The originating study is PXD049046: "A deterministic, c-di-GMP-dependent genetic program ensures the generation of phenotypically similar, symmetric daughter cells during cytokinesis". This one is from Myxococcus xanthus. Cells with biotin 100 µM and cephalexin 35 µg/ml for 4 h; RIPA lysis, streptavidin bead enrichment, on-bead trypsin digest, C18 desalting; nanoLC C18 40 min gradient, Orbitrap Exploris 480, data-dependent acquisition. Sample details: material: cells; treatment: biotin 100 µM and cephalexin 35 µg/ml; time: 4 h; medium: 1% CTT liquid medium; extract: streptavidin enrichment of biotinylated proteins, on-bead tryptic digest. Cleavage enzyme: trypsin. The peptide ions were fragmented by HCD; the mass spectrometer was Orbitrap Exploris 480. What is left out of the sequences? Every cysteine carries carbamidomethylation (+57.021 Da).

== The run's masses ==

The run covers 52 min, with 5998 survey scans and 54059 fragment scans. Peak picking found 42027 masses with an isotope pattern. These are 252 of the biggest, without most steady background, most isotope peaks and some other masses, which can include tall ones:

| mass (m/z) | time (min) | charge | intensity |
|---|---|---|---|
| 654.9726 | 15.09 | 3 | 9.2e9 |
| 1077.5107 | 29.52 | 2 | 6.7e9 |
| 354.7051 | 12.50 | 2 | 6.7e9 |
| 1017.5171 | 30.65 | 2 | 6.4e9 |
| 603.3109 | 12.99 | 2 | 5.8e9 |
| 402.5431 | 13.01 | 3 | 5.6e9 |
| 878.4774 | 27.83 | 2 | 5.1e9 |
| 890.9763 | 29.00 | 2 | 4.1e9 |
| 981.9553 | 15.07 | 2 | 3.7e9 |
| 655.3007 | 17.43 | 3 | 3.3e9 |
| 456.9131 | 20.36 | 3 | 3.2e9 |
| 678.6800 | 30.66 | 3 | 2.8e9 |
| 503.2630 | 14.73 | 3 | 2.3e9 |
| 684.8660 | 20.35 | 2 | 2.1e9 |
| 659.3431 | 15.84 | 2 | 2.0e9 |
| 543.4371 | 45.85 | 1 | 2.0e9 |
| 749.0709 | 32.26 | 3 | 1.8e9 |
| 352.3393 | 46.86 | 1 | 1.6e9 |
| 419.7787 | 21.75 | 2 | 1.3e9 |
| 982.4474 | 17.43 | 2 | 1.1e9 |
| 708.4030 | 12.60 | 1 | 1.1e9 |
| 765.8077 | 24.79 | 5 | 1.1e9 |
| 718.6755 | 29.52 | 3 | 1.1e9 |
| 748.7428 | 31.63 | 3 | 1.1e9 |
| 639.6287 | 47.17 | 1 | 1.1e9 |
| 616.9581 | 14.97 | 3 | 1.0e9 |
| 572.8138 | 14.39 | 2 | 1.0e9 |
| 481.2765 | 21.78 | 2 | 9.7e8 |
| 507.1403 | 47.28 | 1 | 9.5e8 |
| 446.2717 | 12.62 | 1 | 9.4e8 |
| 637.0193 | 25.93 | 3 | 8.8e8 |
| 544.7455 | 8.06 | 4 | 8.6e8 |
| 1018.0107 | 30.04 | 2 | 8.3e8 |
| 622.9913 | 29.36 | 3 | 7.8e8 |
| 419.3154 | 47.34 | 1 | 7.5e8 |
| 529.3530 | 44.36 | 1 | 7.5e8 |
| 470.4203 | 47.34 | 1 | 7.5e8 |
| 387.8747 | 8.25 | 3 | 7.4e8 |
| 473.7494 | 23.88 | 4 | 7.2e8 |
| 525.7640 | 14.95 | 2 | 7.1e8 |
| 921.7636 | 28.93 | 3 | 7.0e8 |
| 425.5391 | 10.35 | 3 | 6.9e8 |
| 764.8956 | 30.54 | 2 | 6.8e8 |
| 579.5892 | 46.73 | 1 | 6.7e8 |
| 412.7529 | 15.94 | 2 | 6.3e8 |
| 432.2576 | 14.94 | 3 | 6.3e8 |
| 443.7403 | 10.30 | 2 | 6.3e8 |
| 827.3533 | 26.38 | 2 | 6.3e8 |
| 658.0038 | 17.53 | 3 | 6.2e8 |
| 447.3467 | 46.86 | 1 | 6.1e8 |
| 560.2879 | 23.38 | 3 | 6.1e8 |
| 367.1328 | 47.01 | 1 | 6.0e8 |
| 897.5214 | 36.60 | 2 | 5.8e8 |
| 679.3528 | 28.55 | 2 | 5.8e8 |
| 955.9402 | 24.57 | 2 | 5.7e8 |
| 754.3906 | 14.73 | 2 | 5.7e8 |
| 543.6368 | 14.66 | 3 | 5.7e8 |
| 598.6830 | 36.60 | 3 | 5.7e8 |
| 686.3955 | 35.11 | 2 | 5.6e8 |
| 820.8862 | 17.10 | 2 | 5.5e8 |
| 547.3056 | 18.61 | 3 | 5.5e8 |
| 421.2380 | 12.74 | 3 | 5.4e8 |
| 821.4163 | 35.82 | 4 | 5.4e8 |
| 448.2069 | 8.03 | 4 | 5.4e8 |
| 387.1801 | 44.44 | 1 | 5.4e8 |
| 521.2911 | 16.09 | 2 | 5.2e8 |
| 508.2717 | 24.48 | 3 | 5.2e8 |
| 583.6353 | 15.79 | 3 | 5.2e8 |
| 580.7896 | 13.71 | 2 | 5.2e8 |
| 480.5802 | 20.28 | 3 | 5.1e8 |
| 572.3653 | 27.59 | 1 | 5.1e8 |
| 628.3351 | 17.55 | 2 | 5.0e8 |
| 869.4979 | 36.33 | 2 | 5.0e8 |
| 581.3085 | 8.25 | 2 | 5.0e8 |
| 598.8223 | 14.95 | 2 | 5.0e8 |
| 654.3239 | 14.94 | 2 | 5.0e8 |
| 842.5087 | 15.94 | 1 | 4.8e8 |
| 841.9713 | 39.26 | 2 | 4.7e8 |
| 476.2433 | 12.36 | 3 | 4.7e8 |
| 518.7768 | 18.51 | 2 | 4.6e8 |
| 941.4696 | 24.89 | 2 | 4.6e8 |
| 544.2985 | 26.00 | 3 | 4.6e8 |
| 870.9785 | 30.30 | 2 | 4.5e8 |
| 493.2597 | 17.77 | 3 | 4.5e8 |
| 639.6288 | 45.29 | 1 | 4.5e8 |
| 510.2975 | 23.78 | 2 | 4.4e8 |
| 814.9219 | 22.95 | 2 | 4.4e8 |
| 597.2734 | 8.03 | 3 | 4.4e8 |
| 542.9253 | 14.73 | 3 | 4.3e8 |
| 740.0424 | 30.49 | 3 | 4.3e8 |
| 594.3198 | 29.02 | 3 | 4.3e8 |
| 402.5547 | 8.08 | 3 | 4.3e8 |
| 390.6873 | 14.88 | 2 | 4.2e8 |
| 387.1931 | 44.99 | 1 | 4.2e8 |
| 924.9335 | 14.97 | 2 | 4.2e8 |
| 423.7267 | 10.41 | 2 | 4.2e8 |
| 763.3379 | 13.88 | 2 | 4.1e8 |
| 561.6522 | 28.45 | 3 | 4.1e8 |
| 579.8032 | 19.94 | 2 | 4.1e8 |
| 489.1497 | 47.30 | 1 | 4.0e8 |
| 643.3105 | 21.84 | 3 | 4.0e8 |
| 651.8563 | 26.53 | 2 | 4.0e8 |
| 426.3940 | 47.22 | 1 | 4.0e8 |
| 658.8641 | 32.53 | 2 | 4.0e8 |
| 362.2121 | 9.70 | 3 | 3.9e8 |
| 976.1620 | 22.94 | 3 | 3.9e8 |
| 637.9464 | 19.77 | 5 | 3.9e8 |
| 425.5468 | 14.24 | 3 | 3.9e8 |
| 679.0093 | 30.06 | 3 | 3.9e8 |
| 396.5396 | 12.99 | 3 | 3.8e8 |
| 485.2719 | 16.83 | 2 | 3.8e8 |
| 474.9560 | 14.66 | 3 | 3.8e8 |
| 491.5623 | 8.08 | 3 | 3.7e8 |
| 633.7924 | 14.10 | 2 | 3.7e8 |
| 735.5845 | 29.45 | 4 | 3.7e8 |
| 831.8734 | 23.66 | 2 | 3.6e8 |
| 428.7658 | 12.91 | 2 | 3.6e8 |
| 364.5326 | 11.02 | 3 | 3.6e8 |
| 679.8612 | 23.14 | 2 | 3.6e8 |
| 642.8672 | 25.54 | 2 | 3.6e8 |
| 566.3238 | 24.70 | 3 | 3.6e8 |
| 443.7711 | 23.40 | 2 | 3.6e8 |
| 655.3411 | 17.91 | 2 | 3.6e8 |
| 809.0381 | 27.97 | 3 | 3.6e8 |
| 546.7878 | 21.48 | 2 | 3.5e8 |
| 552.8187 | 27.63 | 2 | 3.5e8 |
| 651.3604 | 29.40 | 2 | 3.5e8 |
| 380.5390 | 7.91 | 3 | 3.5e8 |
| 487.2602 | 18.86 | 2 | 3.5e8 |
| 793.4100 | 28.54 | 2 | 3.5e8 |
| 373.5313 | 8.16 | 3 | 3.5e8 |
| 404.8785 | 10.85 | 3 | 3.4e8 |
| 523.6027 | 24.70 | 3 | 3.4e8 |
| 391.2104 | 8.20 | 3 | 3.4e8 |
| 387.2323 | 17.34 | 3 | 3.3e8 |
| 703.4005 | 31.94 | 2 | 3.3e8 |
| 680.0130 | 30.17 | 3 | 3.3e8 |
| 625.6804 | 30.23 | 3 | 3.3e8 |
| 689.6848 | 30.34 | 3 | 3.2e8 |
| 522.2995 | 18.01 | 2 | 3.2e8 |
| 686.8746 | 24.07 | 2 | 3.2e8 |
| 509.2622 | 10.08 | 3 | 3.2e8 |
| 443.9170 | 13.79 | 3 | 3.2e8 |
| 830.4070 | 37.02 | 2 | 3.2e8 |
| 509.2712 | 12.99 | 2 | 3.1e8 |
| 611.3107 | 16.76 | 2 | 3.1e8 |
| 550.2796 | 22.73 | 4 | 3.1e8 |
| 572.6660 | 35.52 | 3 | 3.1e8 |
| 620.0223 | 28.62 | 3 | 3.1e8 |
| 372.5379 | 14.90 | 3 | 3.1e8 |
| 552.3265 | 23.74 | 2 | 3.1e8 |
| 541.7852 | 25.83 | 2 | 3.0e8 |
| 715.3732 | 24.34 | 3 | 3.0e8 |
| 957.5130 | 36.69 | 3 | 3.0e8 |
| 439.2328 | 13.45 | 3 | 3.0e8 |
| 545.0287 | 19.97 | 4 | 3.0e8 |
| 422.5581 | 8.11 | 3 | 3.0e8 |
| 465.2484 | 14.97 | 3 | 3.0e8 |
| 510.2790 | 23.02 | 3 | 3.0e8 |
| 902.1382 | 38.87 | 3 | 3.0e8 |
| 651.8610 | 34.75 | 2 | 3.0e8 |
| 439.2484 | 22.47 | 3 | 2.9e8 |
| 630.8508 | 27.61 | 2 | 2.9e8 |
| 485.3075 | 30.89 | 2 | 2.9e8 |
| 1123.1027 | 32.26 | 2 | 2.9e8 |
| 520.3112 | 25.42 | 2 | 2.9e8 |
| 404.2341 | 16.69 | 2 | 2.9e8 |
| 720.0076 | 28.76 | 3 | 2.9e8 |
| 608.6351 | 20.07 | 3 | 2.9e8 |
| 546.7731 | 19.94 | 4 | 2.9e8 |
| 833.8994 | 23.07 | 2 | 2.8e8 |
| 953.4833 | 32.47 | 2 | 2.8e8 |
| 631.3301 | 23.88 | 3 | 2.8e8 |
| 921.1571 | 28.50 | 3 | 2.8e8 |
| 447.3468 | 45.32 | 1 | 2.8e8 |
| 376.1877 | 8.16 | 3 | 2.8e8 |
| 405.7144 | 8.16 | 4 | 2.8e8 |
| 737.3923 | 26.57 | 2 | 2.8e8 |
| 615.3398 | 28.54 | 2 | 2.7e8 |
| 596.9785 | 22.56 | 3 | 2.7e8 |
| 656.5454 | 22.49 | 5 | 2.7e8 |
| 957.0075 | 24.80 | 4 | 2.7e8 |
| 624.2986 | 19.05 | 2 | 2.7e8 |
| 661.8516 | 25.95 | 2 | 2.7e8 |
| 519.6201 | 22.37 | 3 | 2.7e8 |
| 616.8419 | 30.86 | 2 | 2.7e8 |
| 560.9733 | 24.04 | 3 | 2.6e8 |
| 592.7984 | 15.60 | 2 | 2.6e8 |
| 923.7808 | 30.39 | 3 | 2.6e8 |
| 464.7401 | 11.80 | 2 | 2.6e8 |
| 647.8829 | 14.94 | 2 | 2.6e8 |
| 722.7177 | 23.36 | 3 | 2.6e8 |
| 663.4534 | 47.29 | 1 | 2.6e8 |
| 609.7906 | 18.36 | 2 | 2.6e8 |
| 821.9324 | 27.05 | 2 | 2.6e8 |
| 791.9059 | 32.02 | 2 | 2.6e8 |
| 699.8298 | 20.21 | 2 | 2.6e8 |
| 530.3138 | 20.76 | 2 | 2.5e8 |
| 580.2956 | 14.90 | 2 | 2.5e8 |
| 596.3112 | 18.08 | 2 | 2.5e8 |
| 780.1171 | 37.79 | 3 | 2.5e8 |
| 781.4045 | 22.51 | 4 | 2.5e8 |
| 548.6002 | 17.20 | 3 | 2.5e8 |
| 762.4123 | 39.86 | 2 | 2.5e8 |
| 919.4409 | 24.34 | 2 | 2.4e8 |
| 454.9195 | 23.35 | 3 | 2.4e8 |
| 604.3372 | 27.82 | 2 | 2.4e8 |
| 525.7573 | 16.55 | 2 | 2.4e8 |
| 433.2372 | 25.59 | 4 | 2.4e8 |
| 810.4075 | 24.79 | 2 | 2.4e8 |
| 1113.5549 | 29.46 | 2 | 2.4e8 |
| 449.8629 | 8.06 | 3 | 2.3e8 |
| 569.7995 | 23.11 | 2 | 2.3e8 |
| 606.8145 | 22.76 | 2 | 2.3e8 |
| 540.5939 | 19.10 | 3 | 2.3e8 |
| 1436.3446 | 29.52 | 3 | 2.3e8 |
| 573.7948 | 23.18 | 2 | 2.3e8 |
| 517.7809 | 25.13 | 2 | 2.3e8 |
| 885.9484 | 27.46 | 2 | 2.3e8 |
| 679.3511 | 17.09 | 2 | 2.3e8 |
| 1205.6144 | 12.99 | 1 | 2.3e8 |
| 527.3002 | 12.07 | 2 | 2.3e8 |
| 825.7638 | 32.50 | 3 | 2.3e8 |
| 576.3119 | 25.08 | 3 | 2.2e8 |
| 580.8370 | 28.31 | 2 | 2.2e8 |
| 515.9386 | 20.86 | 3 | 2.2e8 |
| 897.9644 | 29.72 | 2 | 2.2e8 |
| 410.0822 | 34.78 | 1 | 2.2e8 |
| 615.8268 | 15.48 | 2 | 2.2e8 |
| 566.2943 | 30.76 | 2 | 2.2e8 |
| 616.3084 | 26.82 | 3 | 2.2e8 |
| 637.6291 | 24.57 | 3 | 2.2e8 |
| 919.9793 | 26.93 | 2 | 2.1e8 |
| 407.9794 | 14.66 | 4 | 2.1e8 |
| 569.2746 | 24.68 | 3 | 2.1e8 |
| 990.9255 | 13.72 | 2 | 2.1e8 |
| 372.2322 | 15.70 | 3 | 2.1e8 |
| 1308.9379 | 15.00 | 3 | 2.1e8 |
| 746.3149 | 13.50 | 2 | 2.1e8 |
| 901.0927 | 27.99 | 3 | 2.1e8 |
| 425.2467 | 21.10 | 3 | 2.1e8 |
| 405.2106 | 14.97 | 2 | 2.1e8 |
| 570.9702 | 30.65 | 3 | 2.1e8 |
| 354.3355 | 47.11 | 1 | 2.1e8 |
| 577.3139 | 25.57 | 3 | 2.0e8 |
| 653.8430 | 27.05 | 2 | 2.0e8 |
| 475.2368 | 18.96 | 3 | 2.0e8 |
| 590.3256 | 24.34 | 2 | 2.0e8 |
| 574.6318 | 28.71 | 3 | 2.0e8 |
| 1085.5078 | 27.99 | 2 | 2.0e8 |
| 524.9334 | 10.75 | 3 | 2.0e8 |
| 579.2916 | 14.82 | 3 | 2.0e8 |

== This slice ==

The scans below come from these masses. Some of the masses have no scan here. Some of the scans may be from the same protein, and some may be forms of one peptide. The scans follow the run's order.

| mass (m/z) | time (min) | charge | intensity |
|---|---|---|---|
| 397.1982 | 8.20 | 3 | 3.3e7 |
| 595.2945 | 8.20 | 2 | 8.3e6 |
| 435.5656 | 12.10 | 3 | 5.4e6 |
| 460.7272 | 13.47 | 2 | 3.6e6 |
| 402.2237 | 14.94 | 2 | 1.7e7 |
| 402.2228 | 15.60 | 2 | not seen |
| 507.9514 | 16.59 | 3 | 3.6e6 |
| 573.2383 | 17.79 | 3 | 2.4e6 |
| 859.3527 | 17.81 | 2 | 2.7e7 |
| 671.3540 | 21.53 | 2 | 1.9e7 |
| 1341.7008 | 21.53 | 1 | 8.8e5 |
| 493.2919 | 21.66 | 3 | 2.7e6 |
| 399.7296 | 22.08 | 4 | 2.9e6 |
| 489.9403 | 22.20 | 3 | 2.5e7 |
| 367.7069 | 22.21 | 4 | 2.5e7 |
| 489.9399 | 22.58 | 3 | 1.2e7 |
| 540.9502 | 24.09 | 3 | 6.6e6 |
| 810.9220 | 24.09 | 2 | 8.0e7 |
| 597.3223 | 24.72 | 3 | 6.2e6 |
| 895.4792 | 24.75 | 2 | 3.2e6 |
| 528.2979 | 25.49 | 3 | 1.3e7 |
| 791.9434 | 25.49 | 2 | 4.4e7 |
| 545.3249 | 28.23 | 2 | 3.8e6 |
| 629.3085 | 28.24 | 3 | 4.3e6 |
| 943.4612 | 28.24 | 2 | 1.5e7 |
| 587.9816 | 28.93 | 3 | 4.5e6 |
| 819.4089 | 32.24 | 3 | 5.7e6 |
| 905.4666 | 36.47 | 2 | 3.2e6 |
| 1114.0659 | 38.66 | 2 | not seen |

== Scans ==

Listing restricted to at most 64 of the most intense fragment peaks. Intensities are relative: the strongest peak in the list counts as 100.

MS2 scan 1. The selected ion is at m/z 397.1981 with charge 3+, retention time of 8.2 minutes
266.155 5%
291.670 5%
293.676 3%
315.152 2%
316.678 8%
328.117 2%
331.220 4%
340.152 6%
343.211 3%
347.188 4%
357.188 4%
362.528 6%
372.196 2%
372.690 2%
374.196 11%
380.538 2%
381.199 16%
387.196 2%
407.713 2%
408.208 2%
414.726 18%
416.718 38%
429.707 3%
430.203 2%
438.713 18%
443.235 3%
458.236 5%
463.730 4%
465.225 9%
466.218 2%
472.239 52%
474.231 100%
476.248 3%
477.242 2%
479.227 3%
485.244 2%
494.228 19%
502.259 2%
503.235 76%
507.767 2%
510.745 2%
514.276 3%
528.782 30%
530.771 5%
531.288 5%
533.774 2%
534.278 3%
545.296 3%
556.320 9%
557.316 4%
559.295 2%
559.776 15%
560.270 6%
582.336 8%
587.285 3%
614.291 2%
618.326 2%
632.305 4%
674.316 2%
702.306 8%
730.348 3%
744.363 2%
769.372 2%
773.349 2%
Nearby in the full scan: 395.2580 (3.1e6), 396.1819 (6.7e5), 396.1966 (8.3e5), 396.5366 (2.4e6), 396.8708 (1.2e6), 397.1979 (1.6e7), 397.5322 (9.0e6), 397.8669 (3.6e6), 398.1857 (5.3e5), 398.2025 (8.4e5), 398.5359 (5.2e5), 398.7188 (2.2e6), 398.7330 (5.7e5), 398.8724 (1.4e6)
Explained peaks:
331.220 y2
266.155 y4²⁺
374.196 y6²⁺
438.713 y7²⁺
503.235 y8²⁺
559.776 y9²⁺
443.235 y3-NH3
514.276 y4-NH3
730.348 y6-NH3
429.707 y7-H2O²⁺
430.203 y7-NH3²⁺
494.228 y8-H2O²⁺
Peptide: ALEESEAERR
Assignment confidence: 99%
Probably co-isolated: RAEQSSLENR [z=3] - b3 357.188, b4 485.244, y4 531.288, y5 618.326

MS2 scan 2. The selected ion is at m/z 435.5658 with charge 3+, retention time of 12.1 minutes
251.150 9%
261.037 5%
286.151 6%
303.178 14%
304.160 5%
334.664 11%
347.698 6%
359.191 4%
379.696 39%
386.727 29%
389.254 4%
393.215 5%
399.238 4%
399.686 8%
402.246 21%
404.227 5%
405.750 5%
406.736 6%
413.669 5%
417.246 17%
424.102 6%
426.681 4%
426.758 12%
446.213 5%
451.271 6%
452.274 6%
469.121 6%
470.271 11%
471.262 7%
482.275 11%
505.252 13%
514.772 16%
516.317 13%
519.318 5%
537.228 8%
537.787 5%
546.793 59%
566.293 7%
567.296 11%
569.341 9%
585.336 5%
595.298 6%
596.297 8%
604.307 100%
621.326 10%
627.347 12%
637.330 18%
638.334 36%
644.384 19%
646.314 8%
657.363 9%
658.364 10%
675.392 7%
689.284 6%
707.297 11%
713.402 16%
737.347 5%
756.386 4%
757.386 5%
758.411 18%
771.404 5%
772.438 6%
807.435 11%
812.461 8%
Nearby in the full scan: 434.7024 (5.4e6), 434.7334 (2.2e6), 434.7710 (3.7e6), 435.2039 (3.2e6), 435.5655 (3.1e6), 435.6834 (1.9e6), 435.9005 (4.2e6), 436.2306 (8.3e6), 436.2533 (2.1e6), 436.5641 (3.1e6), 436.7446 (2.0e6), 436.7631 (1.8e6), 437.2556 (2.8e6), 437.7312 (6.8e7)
Explained peaks:
519.318 y5
713.402 y7
812.461 y8
406.736 y8²⁺
471.262 y9²⁺
514.772 y10²⁺
596.297 y11²⁺
Peptide: IYSEVGHGTTIK
Assignment confidence: 90%

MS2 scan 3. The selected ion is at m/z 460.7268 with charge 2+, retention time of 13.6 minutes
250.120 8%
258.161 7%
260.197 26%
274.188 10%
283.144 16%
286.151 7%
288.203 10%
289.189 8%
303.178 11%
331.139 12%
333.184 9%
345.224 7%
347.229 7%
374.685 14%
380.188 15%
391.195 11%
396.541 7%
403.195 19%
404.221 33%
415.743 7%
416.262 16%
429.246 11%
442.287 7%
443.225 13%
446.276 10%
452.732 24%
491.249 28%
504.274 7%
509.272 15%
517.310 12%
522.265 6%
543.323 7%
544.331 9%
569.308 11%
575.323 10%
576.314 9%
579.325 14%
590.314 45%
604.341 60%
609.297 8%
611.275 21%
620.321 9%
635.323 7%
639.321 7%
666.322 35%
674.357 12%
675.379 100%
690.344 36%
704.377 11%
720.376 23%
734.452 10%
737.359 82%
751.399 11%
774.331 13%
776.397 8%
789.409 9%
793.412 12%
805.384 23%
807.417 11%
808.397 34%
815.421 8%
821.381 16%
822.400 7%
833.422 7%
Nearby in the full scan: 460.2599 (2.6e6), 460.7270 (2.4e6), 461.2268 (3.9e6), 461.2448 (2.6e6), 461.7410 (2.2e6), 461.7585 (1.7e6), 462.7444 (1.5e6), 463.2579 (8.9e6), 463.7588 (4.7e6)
Explained peaks:
289.189 y3
404.221 y4
491.249 y5
590.314 y6
776.397 y7
833.422 y8
331.139 b3
774.331 b8
380.188 y7-NH3²⁺
Peptide: SGWVSDAAK
Assignment confidence: 99%

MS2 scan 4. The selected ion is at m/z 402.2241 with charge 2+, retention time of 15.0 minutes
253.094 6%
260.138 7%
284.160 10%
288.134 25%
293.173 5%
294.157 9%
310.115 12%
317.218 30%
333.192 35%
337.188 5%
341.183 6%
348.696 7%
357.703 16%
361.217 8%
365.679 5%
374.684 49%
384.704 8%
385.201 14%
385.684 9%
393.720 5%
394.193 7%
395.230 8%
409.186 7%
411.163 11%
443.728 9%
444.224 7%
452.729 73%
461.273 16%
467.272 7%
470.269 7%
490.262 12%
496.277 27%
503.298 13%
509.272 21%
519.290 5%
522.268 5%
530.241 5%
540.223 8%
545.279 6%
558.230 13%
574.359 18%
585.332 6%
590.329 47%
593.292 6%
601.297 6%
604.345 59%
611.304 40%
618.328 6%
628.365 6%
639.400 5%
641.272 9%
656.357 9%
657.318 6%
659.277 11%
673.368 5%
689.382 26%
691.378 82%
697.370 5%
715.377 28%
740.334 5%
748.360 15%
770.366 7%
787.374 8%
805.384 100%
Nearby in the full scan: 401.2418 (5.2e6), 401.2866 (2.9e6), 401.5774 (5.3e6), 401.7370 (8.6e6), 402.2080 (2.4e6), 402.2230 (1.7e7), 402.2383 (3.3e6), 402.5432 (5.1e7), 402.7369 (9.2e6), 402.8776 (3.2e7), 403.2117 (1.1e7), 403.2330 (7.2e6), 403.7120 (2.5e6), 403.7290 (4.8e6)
Explained peaks:
317.218 y3
503.298 y4
604.345 y5
294.157 y5-NH3²⁺
715.377 y6-NH3
357.703 y6-H2O²⁺
Peptide: AQTWIGK
Assignment confidence: 25%
Not ruled out: AQTWLGK (confidence 25%)
Probably co-isolated: STLVGHDTFTK [z=3] - y3 395.230, y4 496.277, y5 611.304, y6 748.360, y7 805.384

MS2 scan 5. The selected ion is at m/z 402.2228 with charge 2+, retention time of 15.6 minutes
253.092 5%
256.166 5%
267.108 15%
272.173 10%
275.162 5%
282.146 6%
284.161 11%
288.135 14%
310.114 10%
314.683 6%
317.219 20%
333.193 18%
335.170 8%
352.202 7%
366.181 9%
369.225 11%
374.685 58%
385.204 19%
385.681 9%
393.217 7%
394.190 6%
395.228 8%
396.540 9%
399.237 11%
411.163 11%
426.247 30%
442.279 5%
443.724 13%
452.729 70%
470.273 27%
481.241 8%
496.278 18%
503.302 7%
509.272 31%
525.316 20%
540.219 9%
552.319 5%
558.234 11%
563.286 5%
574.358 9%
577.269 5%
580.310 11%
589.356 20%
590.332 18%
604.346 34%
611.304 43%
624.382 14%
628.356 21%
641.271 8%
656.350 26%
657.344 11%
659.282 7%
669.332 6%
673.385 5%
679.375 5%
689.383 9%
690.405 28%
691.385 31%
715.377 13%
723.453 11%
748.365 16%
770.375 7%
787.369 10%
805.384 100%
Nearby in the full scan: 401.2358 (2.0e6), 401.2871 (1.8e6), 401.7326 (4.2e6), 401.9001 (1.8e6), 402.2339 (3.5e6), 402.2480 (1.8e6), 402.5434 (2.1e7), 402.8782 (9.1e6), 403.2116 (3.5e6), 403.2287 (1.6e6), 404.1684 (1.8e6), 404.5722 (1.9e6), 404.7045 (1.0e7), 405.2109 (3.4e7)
Explained peaks:
317.219 y3
503.302 y4
604.346 y5
657.344 b6
715.377 y6-NH3
393.217 precursor-H2O²⁺
Peptide: AQTWIGK
Assignment confidence: 35%
Not ruled out: AQTWLGK (confidence 35%)
Probably co-isolated: TLEHVVVGPPR [z=3] - y2 272.173, y3 369.225, y4 426.247, b4 481.241, y5 525.316, b5 580.310, y6 624.382, b6 679.375, y7 723.453

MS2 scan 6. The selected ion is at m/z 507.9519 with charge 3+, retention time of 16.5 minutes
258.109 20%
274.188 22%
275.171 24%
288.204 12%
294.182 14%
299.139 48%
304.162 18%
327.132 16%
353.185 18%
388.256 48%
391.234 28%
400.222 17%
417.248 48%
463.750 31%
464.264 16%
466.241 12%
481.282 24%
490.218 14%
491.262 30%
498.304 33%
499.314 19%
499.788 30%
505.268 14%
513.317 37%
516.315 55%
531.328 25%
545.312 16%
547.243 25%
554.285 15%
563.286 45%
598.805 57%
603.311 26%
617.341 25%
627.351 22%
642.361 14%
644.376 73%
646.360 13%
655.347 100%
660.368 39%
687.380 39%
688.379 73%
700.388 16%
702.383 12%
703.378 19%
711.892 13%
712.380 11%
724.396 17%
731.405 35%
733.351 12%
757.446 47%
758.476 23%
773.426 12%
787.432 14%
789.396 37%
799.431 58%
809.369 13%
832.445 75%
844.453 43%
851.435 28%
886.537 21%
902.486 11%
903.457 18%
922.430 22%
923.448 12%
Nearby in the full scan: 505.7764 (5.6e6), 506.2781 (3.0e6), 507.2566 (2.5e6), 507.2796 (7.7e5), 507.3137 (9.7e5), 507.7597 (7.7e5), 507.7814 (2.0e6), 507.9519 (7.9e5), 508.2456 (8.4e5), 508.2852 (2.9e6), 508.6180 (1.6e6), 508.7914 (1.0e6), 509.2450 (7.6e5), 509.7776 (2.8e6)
Explained peaks:
275.171 y3
388.256 y4
787.432 y8
844.453 y9
491.262 y10²⁺
563.286 y12²⁺
598.805 y13²⁺
655.347 y14²⁺
711.892 y15²⁺
554.285 y12-H2O²⁺
703.378 y15-NH3²⁺
902.486 b10-H2O
Peptide: VIIASGHGANVDIGAK
Assignment confidence: 99%

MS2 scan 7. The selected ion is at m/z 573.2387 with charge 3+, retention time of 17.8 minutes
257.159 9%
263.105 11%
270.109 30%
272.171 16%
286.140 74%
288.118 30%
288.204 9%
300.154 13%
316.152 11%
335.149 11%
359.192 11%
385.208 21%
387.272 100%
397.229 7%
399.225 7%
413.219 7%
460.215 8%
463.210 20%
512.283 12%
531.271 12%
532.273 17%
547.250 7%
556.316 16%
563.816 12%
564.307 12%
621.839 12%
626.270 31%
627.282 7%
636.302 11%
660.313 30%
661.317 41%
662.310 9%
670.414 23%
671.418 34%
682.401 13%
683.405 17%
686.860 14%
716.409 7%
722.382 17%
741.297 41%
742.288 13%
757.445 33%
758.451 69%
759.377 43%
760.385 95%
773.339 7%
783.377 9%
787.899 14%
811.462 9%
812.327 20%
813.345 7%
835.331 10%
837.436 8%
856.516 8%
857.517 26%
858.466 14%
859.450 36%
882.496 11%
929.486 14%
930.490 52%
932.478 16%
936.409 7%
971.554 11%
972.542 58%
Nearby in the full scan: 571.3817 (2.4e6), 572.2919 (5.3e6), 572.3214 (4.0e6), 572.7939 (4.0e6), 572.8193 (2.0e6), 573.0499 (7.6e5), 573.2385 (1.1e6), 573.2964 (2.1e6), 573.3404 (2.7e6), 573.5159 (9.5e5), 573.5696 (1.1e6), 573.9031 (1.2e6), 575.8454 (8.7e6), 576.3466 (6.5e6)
Explained peaks:
335.149 y2
463.210 y3
626.270 y4
741.297 y5
812.327 y6
835.331 b8
Peptide: MMLEAGSDAADYQCR
Assignment confidence: 90%
Probably co-isolated: DVAVVEQMPR [z=2] - y2 272.171, b3 286.140, b4 385.208, y4 531.271, y5 660.313, y6 759.377, y8 929.486

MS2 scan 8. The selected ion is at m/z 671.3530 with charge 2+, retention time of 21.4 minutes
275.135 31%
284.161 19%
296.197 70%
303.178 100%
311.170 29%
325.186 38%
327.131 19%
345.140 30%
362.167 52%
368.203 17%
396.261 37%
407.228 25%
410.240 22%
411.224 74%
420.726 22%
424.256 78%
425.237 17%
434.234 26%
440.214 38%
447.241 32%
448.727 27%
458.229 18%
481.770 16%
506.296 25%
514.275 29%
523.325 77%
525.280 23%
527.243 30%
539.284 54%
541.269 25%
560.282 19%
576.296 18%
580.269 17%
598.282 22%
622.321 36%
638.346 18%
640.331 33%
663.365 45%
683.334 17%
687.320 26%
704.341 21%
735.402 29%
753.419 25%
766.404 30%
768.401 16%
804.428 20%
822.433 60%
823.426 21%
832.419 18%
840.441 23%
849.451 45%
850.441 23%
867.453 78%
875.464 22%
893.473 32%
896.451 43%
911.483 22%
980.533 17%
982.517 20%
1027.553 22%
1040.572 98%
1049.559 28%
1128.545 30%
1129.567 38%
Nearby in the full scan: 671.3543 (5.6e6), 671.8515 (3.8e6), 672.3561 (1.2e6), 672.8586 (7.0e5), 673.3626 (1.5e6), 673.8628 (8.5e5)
Explained peaks:
275.135 y3
362.167 y4
576.296 y6
325.186 b3
424.256 b4
523.325 b5
638.346 b6
766.404 b7
867.453 b8
980.533 b9
345.140 y4-NH3
458.229 y5-NH3
687.320 y7-NH3
407.228 b4-NH3
506.296 b5-NH3
849.451 b8-H2O
850.441 b8-NH3
1049.559 b10-H2O
396.261 a4
296.197 internal PVV
311.170 internal NPV
410.240 internal NPVV
411.224 internal PVVD
539.284 internal PVVDQ
640.331 internal PVVDQT
Peptide: LNPVVDQTLSAAN
Assignment confidence: 99%

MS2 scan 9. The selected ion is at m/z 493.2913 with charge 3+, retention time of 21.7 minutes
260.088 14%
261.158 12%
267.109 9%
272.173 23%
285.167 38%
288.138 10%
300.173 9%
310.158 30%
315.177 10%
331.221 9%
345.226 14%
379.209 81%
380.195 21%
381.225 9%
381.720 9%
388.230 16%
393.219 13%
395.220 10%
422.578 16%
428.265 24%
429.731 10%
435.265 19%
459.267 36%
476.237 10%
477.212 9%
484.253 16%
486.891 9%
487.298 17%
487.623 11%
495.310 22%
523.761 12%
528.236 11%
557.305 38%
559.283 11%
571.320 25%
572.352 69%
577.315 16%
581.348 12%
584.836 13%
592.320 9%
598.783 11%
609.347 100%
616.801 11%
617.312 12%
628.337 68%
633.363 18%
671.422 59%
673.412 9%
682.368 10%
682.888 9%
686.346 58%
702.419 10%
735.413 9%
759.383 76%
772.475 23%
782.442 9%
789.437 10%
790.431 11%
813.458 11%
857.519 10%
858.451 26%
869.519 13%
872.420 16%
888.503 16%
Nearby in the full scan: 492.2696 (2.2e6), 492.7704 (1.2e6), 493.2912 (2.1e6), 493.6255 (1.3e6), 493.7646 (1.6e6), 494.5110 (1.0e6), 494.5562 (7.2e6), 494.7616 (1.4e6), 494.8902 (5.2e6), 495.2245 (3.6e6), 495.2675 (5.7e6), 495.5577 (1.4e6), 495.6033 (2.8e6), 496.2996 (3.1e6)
Explained peaks:
345.226 y3
459.267 y4
572.352 y5
671.422 y6
772.475 y7
869.519 y8
435.265 y8²⁺
285.167 b2
495.310 b4
609.347 b5
592.320 b5-NH3
789.437 b7-H2O
790.431 b7-NH3
395.220 b7-H2O²⁺
888.503 b8-H2O
581.348 a5
487.623 precursor-NH3³⁺
Peptide: RQPLNPTVINLGR
Assignment confidence: 99%

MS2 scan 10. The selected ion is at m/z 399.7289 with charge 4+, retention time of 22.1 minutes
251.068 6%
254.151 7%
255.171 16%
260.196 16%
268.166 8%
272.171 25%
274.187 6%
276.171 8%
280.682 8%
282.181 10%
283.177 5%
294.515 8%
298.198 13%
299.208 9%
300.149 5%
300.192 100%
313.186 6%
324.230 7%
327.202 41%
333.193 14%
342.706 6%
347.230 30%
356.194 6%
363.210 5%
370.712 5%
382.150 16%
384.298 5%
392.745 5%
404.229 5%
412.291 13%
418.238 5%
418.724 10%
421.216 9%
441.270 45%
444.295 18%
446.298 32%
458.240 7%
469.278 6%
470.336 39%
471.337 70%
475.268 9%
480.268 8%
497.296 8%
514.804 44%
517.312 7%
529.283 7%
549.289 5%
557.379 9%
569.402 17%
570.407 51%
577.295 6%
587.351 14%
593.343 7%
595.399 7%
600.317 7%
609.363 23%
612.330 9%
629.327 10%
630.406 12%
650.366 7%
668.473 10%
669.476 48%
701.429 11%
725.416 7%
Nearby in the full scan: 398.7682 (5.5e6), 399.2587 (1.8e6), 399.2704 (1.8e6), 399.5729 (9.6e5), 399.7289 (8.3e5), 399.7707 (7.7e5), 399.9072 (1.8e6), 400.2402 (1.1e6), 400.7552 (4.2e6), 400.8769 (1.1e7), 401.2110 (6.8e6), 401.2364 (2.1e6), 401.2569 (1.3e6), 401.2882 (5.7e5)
Explained peaks:
497.296 y4
612.330 y5
725.416 y6
363.210 y6²⁺
299.208 b3
412.291 b4
480.268 y4-NH3
418.238 y7-H2O²⁺
418.724 y7-NH3²⁺
282.181 b3-NH3
384.298 a4
Peptide: KVALPSFQLDGHRK
Assignment confidence: 90%
Probably co-isolated: GAVVPLLK [z=2] - y2 260.196, b4 327.202, y4 470.336, y5 569.402, y6 668.473

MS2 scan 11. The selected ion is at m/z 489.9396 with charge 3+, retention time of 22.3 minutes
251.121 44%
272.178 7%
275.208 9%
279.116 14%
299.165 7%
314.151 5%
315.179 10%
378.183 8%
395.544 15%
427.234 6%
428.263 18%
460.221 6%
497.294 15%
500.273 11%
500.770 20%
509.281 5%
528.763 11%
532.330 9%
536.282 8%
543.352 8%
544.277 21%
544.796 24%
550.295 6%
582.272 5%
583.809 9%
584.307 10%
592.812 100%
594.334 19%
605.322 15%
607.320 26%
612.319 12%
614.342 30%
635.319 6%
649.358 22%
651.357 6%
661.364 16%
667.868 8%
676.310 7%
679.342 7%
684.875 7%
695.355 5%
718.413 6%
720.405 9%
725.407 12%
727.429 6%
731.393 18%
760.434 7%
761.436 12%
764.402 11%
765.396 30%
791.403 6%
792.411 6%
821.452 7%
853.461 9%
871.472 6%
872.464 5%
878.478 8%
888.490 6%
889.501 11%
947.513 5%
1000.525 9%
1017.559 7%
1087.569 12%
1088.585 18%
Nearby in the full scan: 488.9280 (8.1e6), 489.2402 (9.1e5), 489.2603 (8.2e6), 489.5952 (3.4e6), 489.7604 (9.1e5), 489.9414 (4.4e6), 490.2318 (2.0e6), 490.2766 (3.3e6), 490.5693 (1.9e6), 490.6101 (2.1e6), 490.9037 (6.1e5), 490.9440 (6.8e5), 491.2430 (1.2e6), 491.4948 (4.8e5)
Relative to scan 10, this peptide measures about 128.09 Da lighter. Recurring here: scan 10's y4, y5 and y6.
Explained peaks:
497.294 y4
612.319 y5
725.407 y6
853.461 y7
427.234 y7²⁺
1000.525 y8
500.770 y8²⁺
1087.569 y9
544.277 y9²⁺
592.812 y10²⁺
395.544 y10³⁺
649.358 y11²⁺
684.875 y12²⁺
661.364 b12²⁺
583.809 y10-H2O²⁺
584.307 y10-NH3²⁺
460.221 internal PSFQ
Peptide: VALPSFQLDGHRK
Assignment confidence: 99%
Probably co-isolated: GTTIADFVR [z=2] - y4 536.282, y5 607.320, y6 720.405, y7 821.452

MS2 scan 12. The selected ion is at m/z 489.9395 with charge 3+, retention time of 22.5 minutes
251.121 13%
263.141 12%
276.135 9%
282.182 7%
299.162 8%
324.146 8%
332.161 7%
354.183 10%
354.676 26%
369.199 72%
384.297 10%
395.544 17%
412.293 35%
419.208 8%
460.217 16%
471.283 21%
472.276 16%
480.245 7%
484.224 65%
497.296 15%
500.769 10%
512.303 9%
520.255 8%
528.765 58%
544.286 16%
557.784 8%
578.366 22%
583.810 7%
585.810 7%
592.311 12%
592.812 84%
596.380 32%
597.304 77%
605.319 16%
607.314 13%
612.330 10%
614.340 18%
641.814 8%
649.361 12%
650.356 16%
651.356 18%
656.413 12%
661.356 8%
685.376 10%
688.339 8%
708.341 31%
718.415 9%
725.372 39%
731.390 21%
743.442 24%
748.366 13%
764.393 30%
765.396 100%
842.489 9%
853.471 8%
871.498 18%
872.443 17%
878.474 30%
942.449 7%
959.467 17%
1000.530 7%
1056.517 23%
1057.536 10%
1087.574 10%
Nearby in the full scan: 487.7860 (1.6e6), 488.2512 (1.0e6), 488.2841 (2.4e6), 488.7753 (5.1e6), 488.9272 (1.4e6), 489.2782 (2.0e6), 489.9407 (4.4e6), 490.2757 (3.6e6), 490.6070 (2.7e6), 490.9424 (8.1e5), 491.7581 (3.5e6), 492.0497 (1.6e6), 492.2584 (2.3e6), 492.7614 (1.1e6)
Relative to scan 10, this peptide measures about 128.09 Da lighter. The peaks in common include that scan's b4. Shifted by that mass, divided by the ion's charge: that scan's y4 to 369.199 (y3 here), y6²⁺ to 299.162 (y5²⁺ here).
Explained peaks:
369.199 y3
484.224 y4
597.304 y5
299.162 y5²⁺
725.372 y6
872.443 y7
959.467 y8
480.245 y8²⁺
1056.517 y9
528.765 y9²⁺
412.293 b4
596.380 b6
743.442 b7
871.498 b8
708.341 y6-NH3
354.183 y6-H2O²⁺
354.676 y6-NH3²⁺
942.449 y8-NH3
520.255 y9-NH3²⁺
661.356 y12-H2O²⁺
282.182 b3-NH3
578.366 b6-H2O
384.297 a4
276.135 internal FQ
332.161 internal PSF
460.217 internal PSFQ
Peptide: KVALPSFQLDGHR
Assignment confidence: 99%

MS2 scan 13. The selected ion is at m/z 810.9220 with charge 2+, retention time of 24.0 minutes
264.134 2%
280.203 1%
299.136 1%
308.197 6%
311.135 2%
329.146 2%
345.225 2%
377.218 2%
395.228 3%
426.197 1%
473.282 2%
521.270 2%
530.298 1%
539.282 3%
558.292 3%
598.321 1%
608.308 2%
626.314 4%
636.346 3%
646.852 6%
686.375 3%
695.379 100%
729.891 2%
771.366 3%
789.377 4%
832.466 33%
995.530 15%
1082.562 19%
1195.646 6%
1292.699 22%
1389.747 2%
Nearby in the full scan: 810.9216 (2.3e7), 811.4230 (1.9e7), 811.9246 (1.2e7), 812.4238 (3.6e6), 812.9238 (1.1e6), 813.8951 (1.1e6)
Explained peaks:
345.225 y3
473.282 y4
636.346 y5
832.466 y7
995.530 y8
1082.562 y9
1195.646 y10
598.321 y10²⁺
1292.699 y11
646.852 y11²⁺
1389.747 y12
695.379 y12²⁺
329.146 b4
426.197 b5
539.282 b6
626.314 b7
789.377 b8
686.375 y12-H2O²⁺
729.891 y13-H2O²⁺
311.135 b4-H2O
521.270 b6-H2O
608.308 b7-H2O
771.366 b8-H2O
308.197 internal PPL
395.228 internal SPPL
558.292 internal PPLSY
Peptide: SGSPPLSYPVYQGIR
Assignment confidence: 99%

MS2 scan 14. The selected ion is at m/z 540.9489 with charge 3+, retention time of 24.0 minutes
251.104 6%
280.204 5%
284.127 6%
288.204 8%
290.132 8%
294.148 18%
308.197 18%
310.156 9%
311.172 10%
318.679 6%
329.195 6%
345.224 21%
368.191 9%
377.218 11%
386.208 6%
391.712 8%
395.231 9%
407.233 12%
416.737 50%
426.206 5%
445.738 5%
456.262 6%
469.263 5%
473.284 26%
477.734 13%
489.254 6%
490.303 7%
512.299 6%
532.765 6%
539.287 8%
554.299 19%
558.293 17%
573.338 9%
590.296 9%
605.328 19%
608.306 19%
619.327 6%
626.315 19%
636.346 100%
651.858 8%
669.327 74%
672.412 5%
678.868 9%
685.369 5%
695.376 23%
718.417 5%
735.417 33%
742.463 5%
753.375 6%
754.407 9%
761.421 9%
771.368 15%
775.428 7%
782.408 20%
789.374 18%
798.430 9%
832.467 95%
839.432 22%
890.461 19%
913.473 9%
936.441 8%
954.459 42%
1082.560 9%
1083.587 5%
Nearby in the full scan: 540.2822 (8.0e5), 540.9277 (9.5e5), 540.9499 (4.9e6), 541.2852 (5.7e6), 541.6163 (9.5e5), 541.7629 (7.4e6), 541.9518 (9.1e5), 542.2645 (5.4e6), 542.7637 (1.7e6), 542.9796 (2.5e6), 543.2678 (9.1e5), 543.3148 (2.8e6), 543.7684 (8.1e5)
The same neutral mass as scan 13, at another charge and at about the same time. The peaks in common include that scan's b7, b8, y3, y4, y5, y7, y9 and y12²⁺.
Explained peaks:
288.204 y2
345.224 y3
473.284 y4
636.346 y5
318.679 y5²⁺
735.417 y6
832.467 y7
416.737 y7²⁺
1082.560 y9
695.376 y12²⁺
426.206 b5
539.287 b6
626.315 b7
789.374 b8
456.262 y4-NH3
619.327 y5-NH3
608.306 b7-H2O
771.368 b8-H2O
251.104 internal SY
308.197 internal PPL
395.231 internal SPPL
558.293 internal PPLSY
Peptide: SGSPPLSYPVYQGIR
Assignment confidence: 99%
Probably co-isolated: GANGIDFLM[+15.9949]K [z=2] - y2 294.148, y3 407.233, y4 554.299, y5 669.327, y6 782.408, y7 839.432

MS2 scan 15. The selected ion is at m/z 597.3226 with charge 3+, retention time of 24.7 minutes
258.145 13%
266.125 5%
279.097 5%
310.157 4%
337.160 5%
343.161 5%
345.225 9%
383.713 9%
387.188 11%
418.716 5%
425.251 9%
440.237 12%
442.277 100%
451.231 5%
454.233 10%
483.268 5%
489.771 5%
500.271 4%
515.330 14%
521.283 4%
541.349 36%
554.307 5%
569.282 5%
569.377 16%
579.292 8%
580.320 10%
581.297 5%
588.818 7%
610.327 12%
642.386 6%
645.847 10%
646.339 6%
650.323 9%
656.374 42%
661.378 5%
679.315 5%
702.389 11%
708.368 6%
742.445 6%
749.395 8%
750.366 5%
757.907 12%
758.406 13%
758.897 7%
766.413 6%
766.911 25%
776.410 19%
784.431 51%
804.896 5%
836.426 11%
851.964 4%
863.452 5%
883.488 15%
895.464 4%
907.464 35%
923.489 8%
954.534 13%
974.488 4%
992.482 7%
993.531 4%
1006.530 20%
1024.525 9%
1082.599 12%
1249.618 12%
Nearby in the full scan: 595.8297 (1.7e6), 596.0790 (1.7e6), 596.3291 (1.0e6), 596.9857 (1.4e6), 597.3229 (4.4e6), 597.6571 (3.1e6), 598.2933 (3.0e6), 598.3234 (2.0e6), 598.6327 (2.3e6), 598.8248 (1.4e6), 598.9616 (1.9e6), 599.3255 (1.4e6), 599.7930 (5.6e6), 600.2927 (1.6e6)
Explained peaks:
345.225 y3
442.277 y4
541.349 y5
656.374 y6
784.431 y7
954.534 y9
1082.599 y10
610.327 y11²⁺
645.847 y12²⁺
702.389 y13²⁺
766.911 y14²⁺
851.964 y16²⁺
258.145 b3
387.188 b4
500.271 b5
708.368 b7
836.426 b8
418.716 b8²⁺
907.464 b9
454.233 b9²⁺
1006.530 b10
1249.618 b12
425.251 y4-NH3
766.413 y7-H2O
383.713 y7-H2O²⁺
757.907 y14-H2O²⁺
758.406 y14-NH3²⁺
266.125 internal HQ
337.160 internal AHQ
343.161 internal VQD
451.231 internal ELAH
Peptide: SGIELAHQAVQDVPGLR
Assignment confidence: 99%

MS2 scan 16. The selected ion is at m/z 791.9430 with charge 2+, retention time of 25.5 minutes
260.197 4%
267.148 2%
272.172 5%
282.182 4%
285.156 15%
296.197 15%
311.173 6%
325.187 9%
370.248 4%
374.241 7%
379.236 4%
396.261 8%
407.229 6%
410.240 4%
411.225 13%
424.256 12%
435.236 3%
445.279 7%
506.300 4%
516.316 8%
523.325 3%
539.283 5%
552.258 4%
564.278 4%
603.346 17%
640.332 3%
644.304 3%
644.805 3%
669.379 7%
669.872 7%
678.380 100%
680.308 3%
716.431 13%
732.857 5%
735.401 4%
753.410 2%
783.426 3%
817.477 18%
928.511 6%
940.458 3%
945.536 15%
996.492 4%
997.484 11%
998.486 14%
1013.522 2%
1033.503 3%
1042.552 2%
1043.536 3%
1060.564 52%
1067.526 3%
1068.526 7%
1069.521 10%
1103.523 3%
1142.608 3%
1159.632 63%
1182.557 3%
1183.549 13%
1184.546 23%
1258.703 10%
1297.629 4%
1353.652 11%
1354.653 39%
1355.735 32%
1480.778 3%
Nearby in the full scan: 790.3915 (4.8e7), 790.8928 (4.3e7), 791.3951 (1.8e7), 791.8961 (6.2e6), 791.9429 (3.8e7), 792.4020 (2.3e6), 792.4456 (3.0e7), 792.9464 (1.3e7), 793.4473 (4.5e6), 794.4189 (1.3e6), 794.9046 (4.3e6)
Relative to scan 8, this peptide measures about 241.18 Da heavier. Shared peaks include that scan's b3, b4 and b5. Moved by the same mass: scan 8's y3 to 516.316 (y5 here), y4 to 603.346 (y6 here), y6 to 817.477 (y8 here).
Explained peaks:
260.197 y2
374.241 y3
445.279 y4
516.316 y5
603.346 y6
716.431 y7
817.477 y8
945.536 y9
1060.564 y10
1159.632 y11
1258.703 y12
678.380 y13²⁺
735.401 y14²⁺
325.187 b3
424.256 b4
523.325 b5
928.511 y9-NH3
1042.552 y10-H2O
1043.536 y10-NH3
1142.608 y11-NH3
669.379 y13-H2O²⁺
669.872 y13-NH3²⁺
407.229 b4-NH3
506.300 b5-NH3
396.261 a4
783.426 precursor-NH3²⁺
296.197 internal PVV
311.173 internal NPV
410.240 internal NPVV
411.225 internal PVVD
539.283 internal PVVDQ
640.332 internal PVVDQT
Peptide: LNPVVDQTLSAANLK
Assignment confidence: 99%

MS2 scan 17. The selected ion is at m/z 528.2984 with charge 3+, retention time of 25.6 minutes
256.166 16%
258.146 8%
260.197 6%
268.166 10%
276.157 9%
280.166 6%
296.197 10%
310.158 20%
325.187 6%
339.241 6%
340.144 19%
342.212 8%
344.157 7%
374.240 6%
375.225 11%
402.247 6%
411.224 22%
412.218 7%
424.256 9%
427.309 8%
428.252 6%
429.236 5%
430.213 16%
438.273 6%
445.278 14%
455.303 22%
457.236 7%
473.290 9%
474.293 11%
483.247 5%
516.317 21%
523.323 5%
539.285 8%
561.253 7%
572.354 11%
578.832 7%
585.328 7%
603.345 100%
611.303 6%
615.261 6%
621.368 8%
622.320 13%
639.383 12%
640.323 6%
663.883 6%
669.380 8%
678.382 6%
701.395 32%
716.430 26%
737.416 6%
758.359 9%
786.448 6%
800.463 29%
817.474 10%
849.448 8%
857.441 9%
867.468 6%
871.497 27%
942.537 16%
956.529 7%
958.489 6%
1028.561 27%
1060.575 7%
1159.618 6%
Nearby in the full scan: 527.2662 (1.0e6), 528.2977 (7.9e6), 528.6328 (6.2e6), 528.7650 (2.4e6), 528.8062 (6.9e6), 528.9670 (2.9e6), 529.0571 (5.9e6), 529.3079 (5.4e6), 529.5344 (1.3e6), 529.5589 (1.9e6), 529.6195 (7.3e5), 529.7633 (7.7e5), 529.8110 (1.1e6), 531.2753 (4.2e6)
The same neutral mass as scan 16, in a different charge state and at about the same time. The peaks in common include that scan's y4, y5, y6, y7, y8, y10, y11 and y13²⁺.
Explained peaks:
260.197 y2
374.240 y3
445.278 y4
516.317 y5
603.345 y6
716.430 y7
817.474 y8
1060.575 y10
1159.618 y11
678.382 y13²⁺
325.187 b3
424.256 b4
523.323 b5
867.468 b8
428.252 y4-NH3
585.328 y6-H2O
800.463 y8-NH3
669.380 y13-H2O²⁺
849.448 b8-H2O
296.197 internal PVV
344.157 internal SAAN
411.224 internal PVVD
539.285 internal PVVDQ
Peptide: LNPVVDQTLSAANLK
Assignment confidence: 99%

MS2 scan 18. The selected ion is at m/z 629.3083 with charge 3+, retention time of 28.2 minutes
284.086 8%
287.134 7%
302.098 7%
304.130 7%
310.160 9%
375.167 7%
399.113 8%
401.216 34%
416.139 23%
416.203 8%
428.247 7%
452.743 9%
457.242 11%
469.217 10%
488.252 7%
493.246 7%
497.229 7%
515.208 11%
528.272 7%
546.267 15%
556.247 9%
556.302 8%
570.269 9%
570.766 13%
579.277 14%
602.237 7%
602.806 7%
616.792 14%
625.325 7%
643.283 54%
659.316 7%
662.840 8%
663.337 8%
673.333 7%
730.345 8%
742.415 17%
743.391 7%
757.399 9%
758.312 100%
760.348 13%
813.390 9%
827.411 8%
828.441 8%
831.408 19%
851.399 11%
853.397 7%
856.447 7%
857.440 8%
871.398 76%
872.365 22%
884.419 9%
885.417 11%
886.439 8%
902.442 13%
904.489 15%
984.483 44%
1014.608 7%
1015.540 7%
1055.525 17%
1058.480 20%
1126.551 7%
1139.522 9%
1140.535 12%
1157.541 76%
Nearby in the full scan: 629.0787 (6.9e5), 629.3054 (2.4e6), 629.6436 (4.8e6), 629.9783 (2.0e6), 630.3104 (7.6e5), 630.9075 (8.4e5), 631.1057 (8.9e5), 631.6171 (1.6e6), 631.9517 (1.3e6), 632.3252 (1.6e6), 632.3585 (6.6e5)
Explained peaks:
469.217 y3
556.247 y4
643.283 y5
758.312 y6
871.398 y7
984.483 y8
1055.525 y9
528.272 y9²⁺
1126.551 y10
304.130 b3
375.167 b4
488.252 b5
831.408 b9
902.442 b10
1015.540 b11
853.397 y7-H2O
813.390 b9-H2O
884.419 b10-H2O
885.417 b10-NH3
Peptide: TAMALTGNAALLDSSYMR
Assignment confidence: 99%

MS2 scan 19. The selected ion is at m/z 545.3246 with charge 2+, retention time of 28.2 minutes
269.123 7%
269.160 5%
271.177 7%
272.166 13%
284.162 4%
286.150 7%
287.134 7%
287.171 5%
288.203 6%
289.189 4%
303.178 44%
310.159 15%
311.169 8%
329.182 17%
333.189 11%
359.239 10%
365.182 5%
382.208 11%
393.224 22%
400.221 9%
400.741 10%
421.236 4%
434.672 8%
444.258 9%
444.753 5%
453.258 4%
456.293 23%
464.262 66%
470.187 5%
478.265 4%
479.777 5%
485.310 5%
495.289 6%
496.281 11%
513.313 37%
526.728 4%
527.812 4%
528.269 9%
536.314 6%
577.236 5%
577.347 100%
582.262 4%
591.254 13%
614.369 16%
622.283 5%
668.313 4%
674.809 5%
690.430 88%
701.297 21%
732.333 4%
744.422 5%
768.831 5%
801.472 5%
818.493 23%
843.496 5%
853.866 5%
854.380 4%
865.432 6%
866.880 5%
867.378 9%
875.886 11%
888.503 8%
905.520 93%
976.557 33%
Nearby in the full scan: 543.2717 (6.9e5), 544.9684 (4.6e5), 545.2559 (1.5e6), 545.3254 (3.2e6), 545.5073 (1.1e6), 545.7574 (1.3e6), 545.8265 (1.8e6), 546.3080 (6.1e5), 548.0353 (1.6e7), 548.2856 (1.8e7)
Explained peaks:
393.224 y3
464.262 y4
577.347 y5
690.430 y6
818.493 y7
905.520 y8
976.557 y9
400.221 b4
888.503 y8-NH3
444.258 y8-H2O²⁺
444.753 y8-NH3²⁺
479.777 y9-H2O²⁺
382.208 b4-H2O
495.289 b5-H2O
496.281 b5-NH3
536.314 precursor-H2O²⁺
269.123 internal ASQ-H2O
287.134 internal ASQ
311.169 internal SQL-H2O
329.182 internal SQL
Peptide: LASQLLAFAR
Assignment confidence: 99%

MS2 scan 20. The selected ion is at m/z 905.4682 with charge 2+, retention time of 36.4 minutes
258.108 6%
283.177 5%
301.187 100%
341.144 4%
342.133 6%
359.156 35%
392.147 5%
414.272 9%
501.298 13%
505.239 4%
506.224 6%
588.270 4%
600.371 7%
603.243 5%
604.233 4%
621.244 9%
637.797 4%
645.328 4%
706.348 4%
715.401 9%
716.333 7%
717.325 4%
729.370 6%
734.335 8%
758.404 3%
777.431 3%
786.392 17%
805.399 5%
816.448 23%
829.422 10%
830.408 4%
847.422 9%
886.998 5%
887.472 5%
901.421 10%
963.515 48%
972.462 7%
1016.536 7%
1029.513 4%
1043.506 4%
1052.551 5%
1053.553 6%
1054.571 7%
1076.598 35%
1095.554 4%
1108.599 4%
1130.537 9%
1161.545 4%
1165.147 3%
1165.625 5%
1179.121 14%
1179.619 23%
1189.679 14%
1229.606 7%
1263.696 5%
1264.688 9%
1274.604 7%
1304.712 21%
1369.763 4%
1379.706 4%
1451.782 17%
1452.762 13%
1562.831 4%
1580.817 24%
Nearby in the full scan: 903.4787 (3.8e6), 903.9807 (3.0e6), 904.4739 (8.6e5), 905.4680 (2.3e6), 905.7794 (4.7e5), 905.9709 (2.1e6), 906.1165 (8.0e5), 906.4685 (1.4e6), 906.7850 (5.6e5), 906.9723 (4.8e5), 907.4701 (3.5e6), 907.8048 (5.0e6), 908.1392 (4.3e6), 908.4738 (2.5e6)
Explained peaks:
301.187 y3
414.272 y4
501.298 y5
600.371 y6
715.401 y7
816.448 y8
963.515 y9
1076.598 y10
1189.679 y11
1304.712 y12
1451.782 y13
1580.817 y14
359.156 b3
506.224 b4
621.244 b5
734.335 b6
847.422 b7
283.177 y3-H2O
341.144 b3-H2O
342.133 b3-NH3
603.243 b5-H2O
604.233 b5-NH3
716.333 b6-H2O
258.108 internal QE
392.147 internal EFD
Peptide: TQEFDLLFTDVSLPGK
Assignment confidence: 99%

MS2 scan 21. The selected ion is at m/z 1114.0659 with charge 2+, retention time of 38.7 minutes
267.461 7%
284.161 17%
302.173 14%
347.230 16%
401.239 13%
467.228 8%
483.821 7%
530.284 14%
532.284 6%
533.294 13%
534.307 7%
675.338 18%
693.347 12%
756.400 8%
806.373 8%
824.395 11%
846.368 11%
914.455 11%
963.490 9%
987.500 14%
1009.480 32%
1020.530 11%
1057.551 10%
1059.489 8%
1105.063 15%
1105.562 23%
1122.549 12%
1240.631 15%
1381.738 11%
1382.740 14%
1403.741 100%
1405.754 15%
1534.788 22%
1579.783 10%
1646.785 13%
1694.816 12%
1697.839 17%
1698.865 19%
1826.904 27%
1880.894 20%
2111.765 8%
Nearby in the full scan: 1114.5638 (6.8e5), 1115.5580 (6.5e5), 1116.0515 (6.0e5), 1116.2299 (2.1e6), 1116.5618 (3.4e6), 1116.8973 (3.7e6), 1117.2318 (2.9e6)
Explained peaks: none
Peptide: not identified

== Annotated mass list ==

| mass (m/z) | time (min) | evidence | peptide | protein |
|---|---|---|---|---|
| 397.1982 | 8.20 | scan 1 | ALEESEAERR | histidine kinase (Q1D5L4) |
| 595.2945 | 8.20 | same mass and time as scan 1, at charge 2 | ALEESEAERR | histidine kinase (Q1D5L4) |
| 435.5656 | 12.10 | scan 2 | IYSEVGHGTTIK | histidine kinase (Q1D5L4) |
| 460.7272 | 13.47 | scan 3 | SGWVSDAAK | Patatin (A0A7Y4MR87) |
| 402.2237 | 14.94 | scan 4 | AQTWIGK (only a guess) | Patatin (A0A7Y4MR87), if the peptide is right |
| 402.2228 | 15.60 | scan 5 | AQTWIGK (only a guess) | Patatin (A0A7Y4MR87), if the peptide is right |
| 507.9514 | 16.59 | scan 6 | VIIASGHGANVDIGAK | histidine kinase (Q1D5L4) |
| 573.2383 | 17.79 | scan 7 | MMLEAGSDAADYQCR | Patatin (A0A7Y4MR87) |
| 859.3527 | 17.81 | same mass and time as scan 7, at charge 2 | MMLEAGSDAADYQCR | Patatin (A0A7Y4MR87) |
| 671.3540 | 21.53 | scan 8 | LNPVVDQTLSAAN | Patatin (A0A7Y4MR87) |
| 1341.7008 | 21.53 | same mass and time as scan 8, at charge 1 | LNPVVDQTLSAAN | Patatin (A0A7Y4MR87) |
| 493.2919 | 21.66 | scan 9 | RQPLNPTVINLGR | histidine kinase (Q1D5L4) |
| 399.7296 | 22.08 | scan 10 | KVALPSFQLDGHRK | Patatin (A0A7Y4MR87) |
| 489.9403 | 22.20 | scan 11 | VALPSFQLDGHRK | Patatin (A0A7Y4MR87) |
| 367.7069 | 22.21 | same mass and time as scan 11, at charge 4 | VALPSFQLDGHRK | Patatin (A0A7Y4MR87) |
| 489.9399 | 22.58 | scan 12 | KVALPSFQLDGHR | Patatin (A0A7Y4MR87) |
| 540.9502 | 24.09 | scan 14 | SGSPPLSYPVYQGIR | Patatin (A0A7Y4MR87) |
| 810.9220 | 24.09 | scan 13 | SGSPPLSYPVYQGIR | Patatin (A0A7Y4MR87) |
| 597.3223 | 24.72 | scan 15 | SGIELAHQAVQDVPGLR | histidine kinase (Q1D5L4) |
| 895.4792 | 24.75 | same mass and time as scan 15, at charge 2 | SGIELAHQAVQDVPGLR | histidine kinase (Q1D5L4) |
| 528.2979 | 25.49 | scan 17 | LNPVVDQTLSAANLK | Patatin (A0A7Y4MR87) |
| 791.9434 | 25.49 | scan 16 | LNPVVDQTLSAANLK | Patatin (A0A7Y4MR87) |
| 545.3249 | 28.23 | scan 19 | LASQLLAFAR | histidine kinase (Q1D5L4) |
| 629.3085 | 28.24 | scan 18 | TAMALTGNAALLDSSYMR | Patatin (A0A7Y4MR87) |
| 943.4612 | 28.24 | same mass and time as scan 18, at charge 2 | TAMALTGNAALLDSSYMR | Patatin (A0A7Y4MR87) |
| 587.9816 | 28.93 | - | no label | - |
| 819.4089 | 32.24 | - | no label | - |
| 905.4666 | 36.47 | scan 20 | TQEFDLLFTDVSLPGK | histidine kinase (Q1D5L4) |
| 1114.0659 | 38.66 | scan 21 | no label | - |

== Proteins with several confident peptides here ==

- Scans 1, 2, 6, 9, 15, 19 and 20: 7 peptides of histidine kinase (MXAN_3879, Q1D5L4). These scans cover residues 325-334, 401-423, 560-571 and 787-835 of its 862 residues.
- Scans 3, 7, 8, 10, 11, 12, 13, 14, 16, 17 and 18: 9 peptides of Patatin (HNV28_07855, A0A7Y4MR87). These scans cover residues 94-111, 130-143, 175-189, 282-296, 306-320 and 349-357 of its 359 residues. Scans 4 and 5 may belong here too.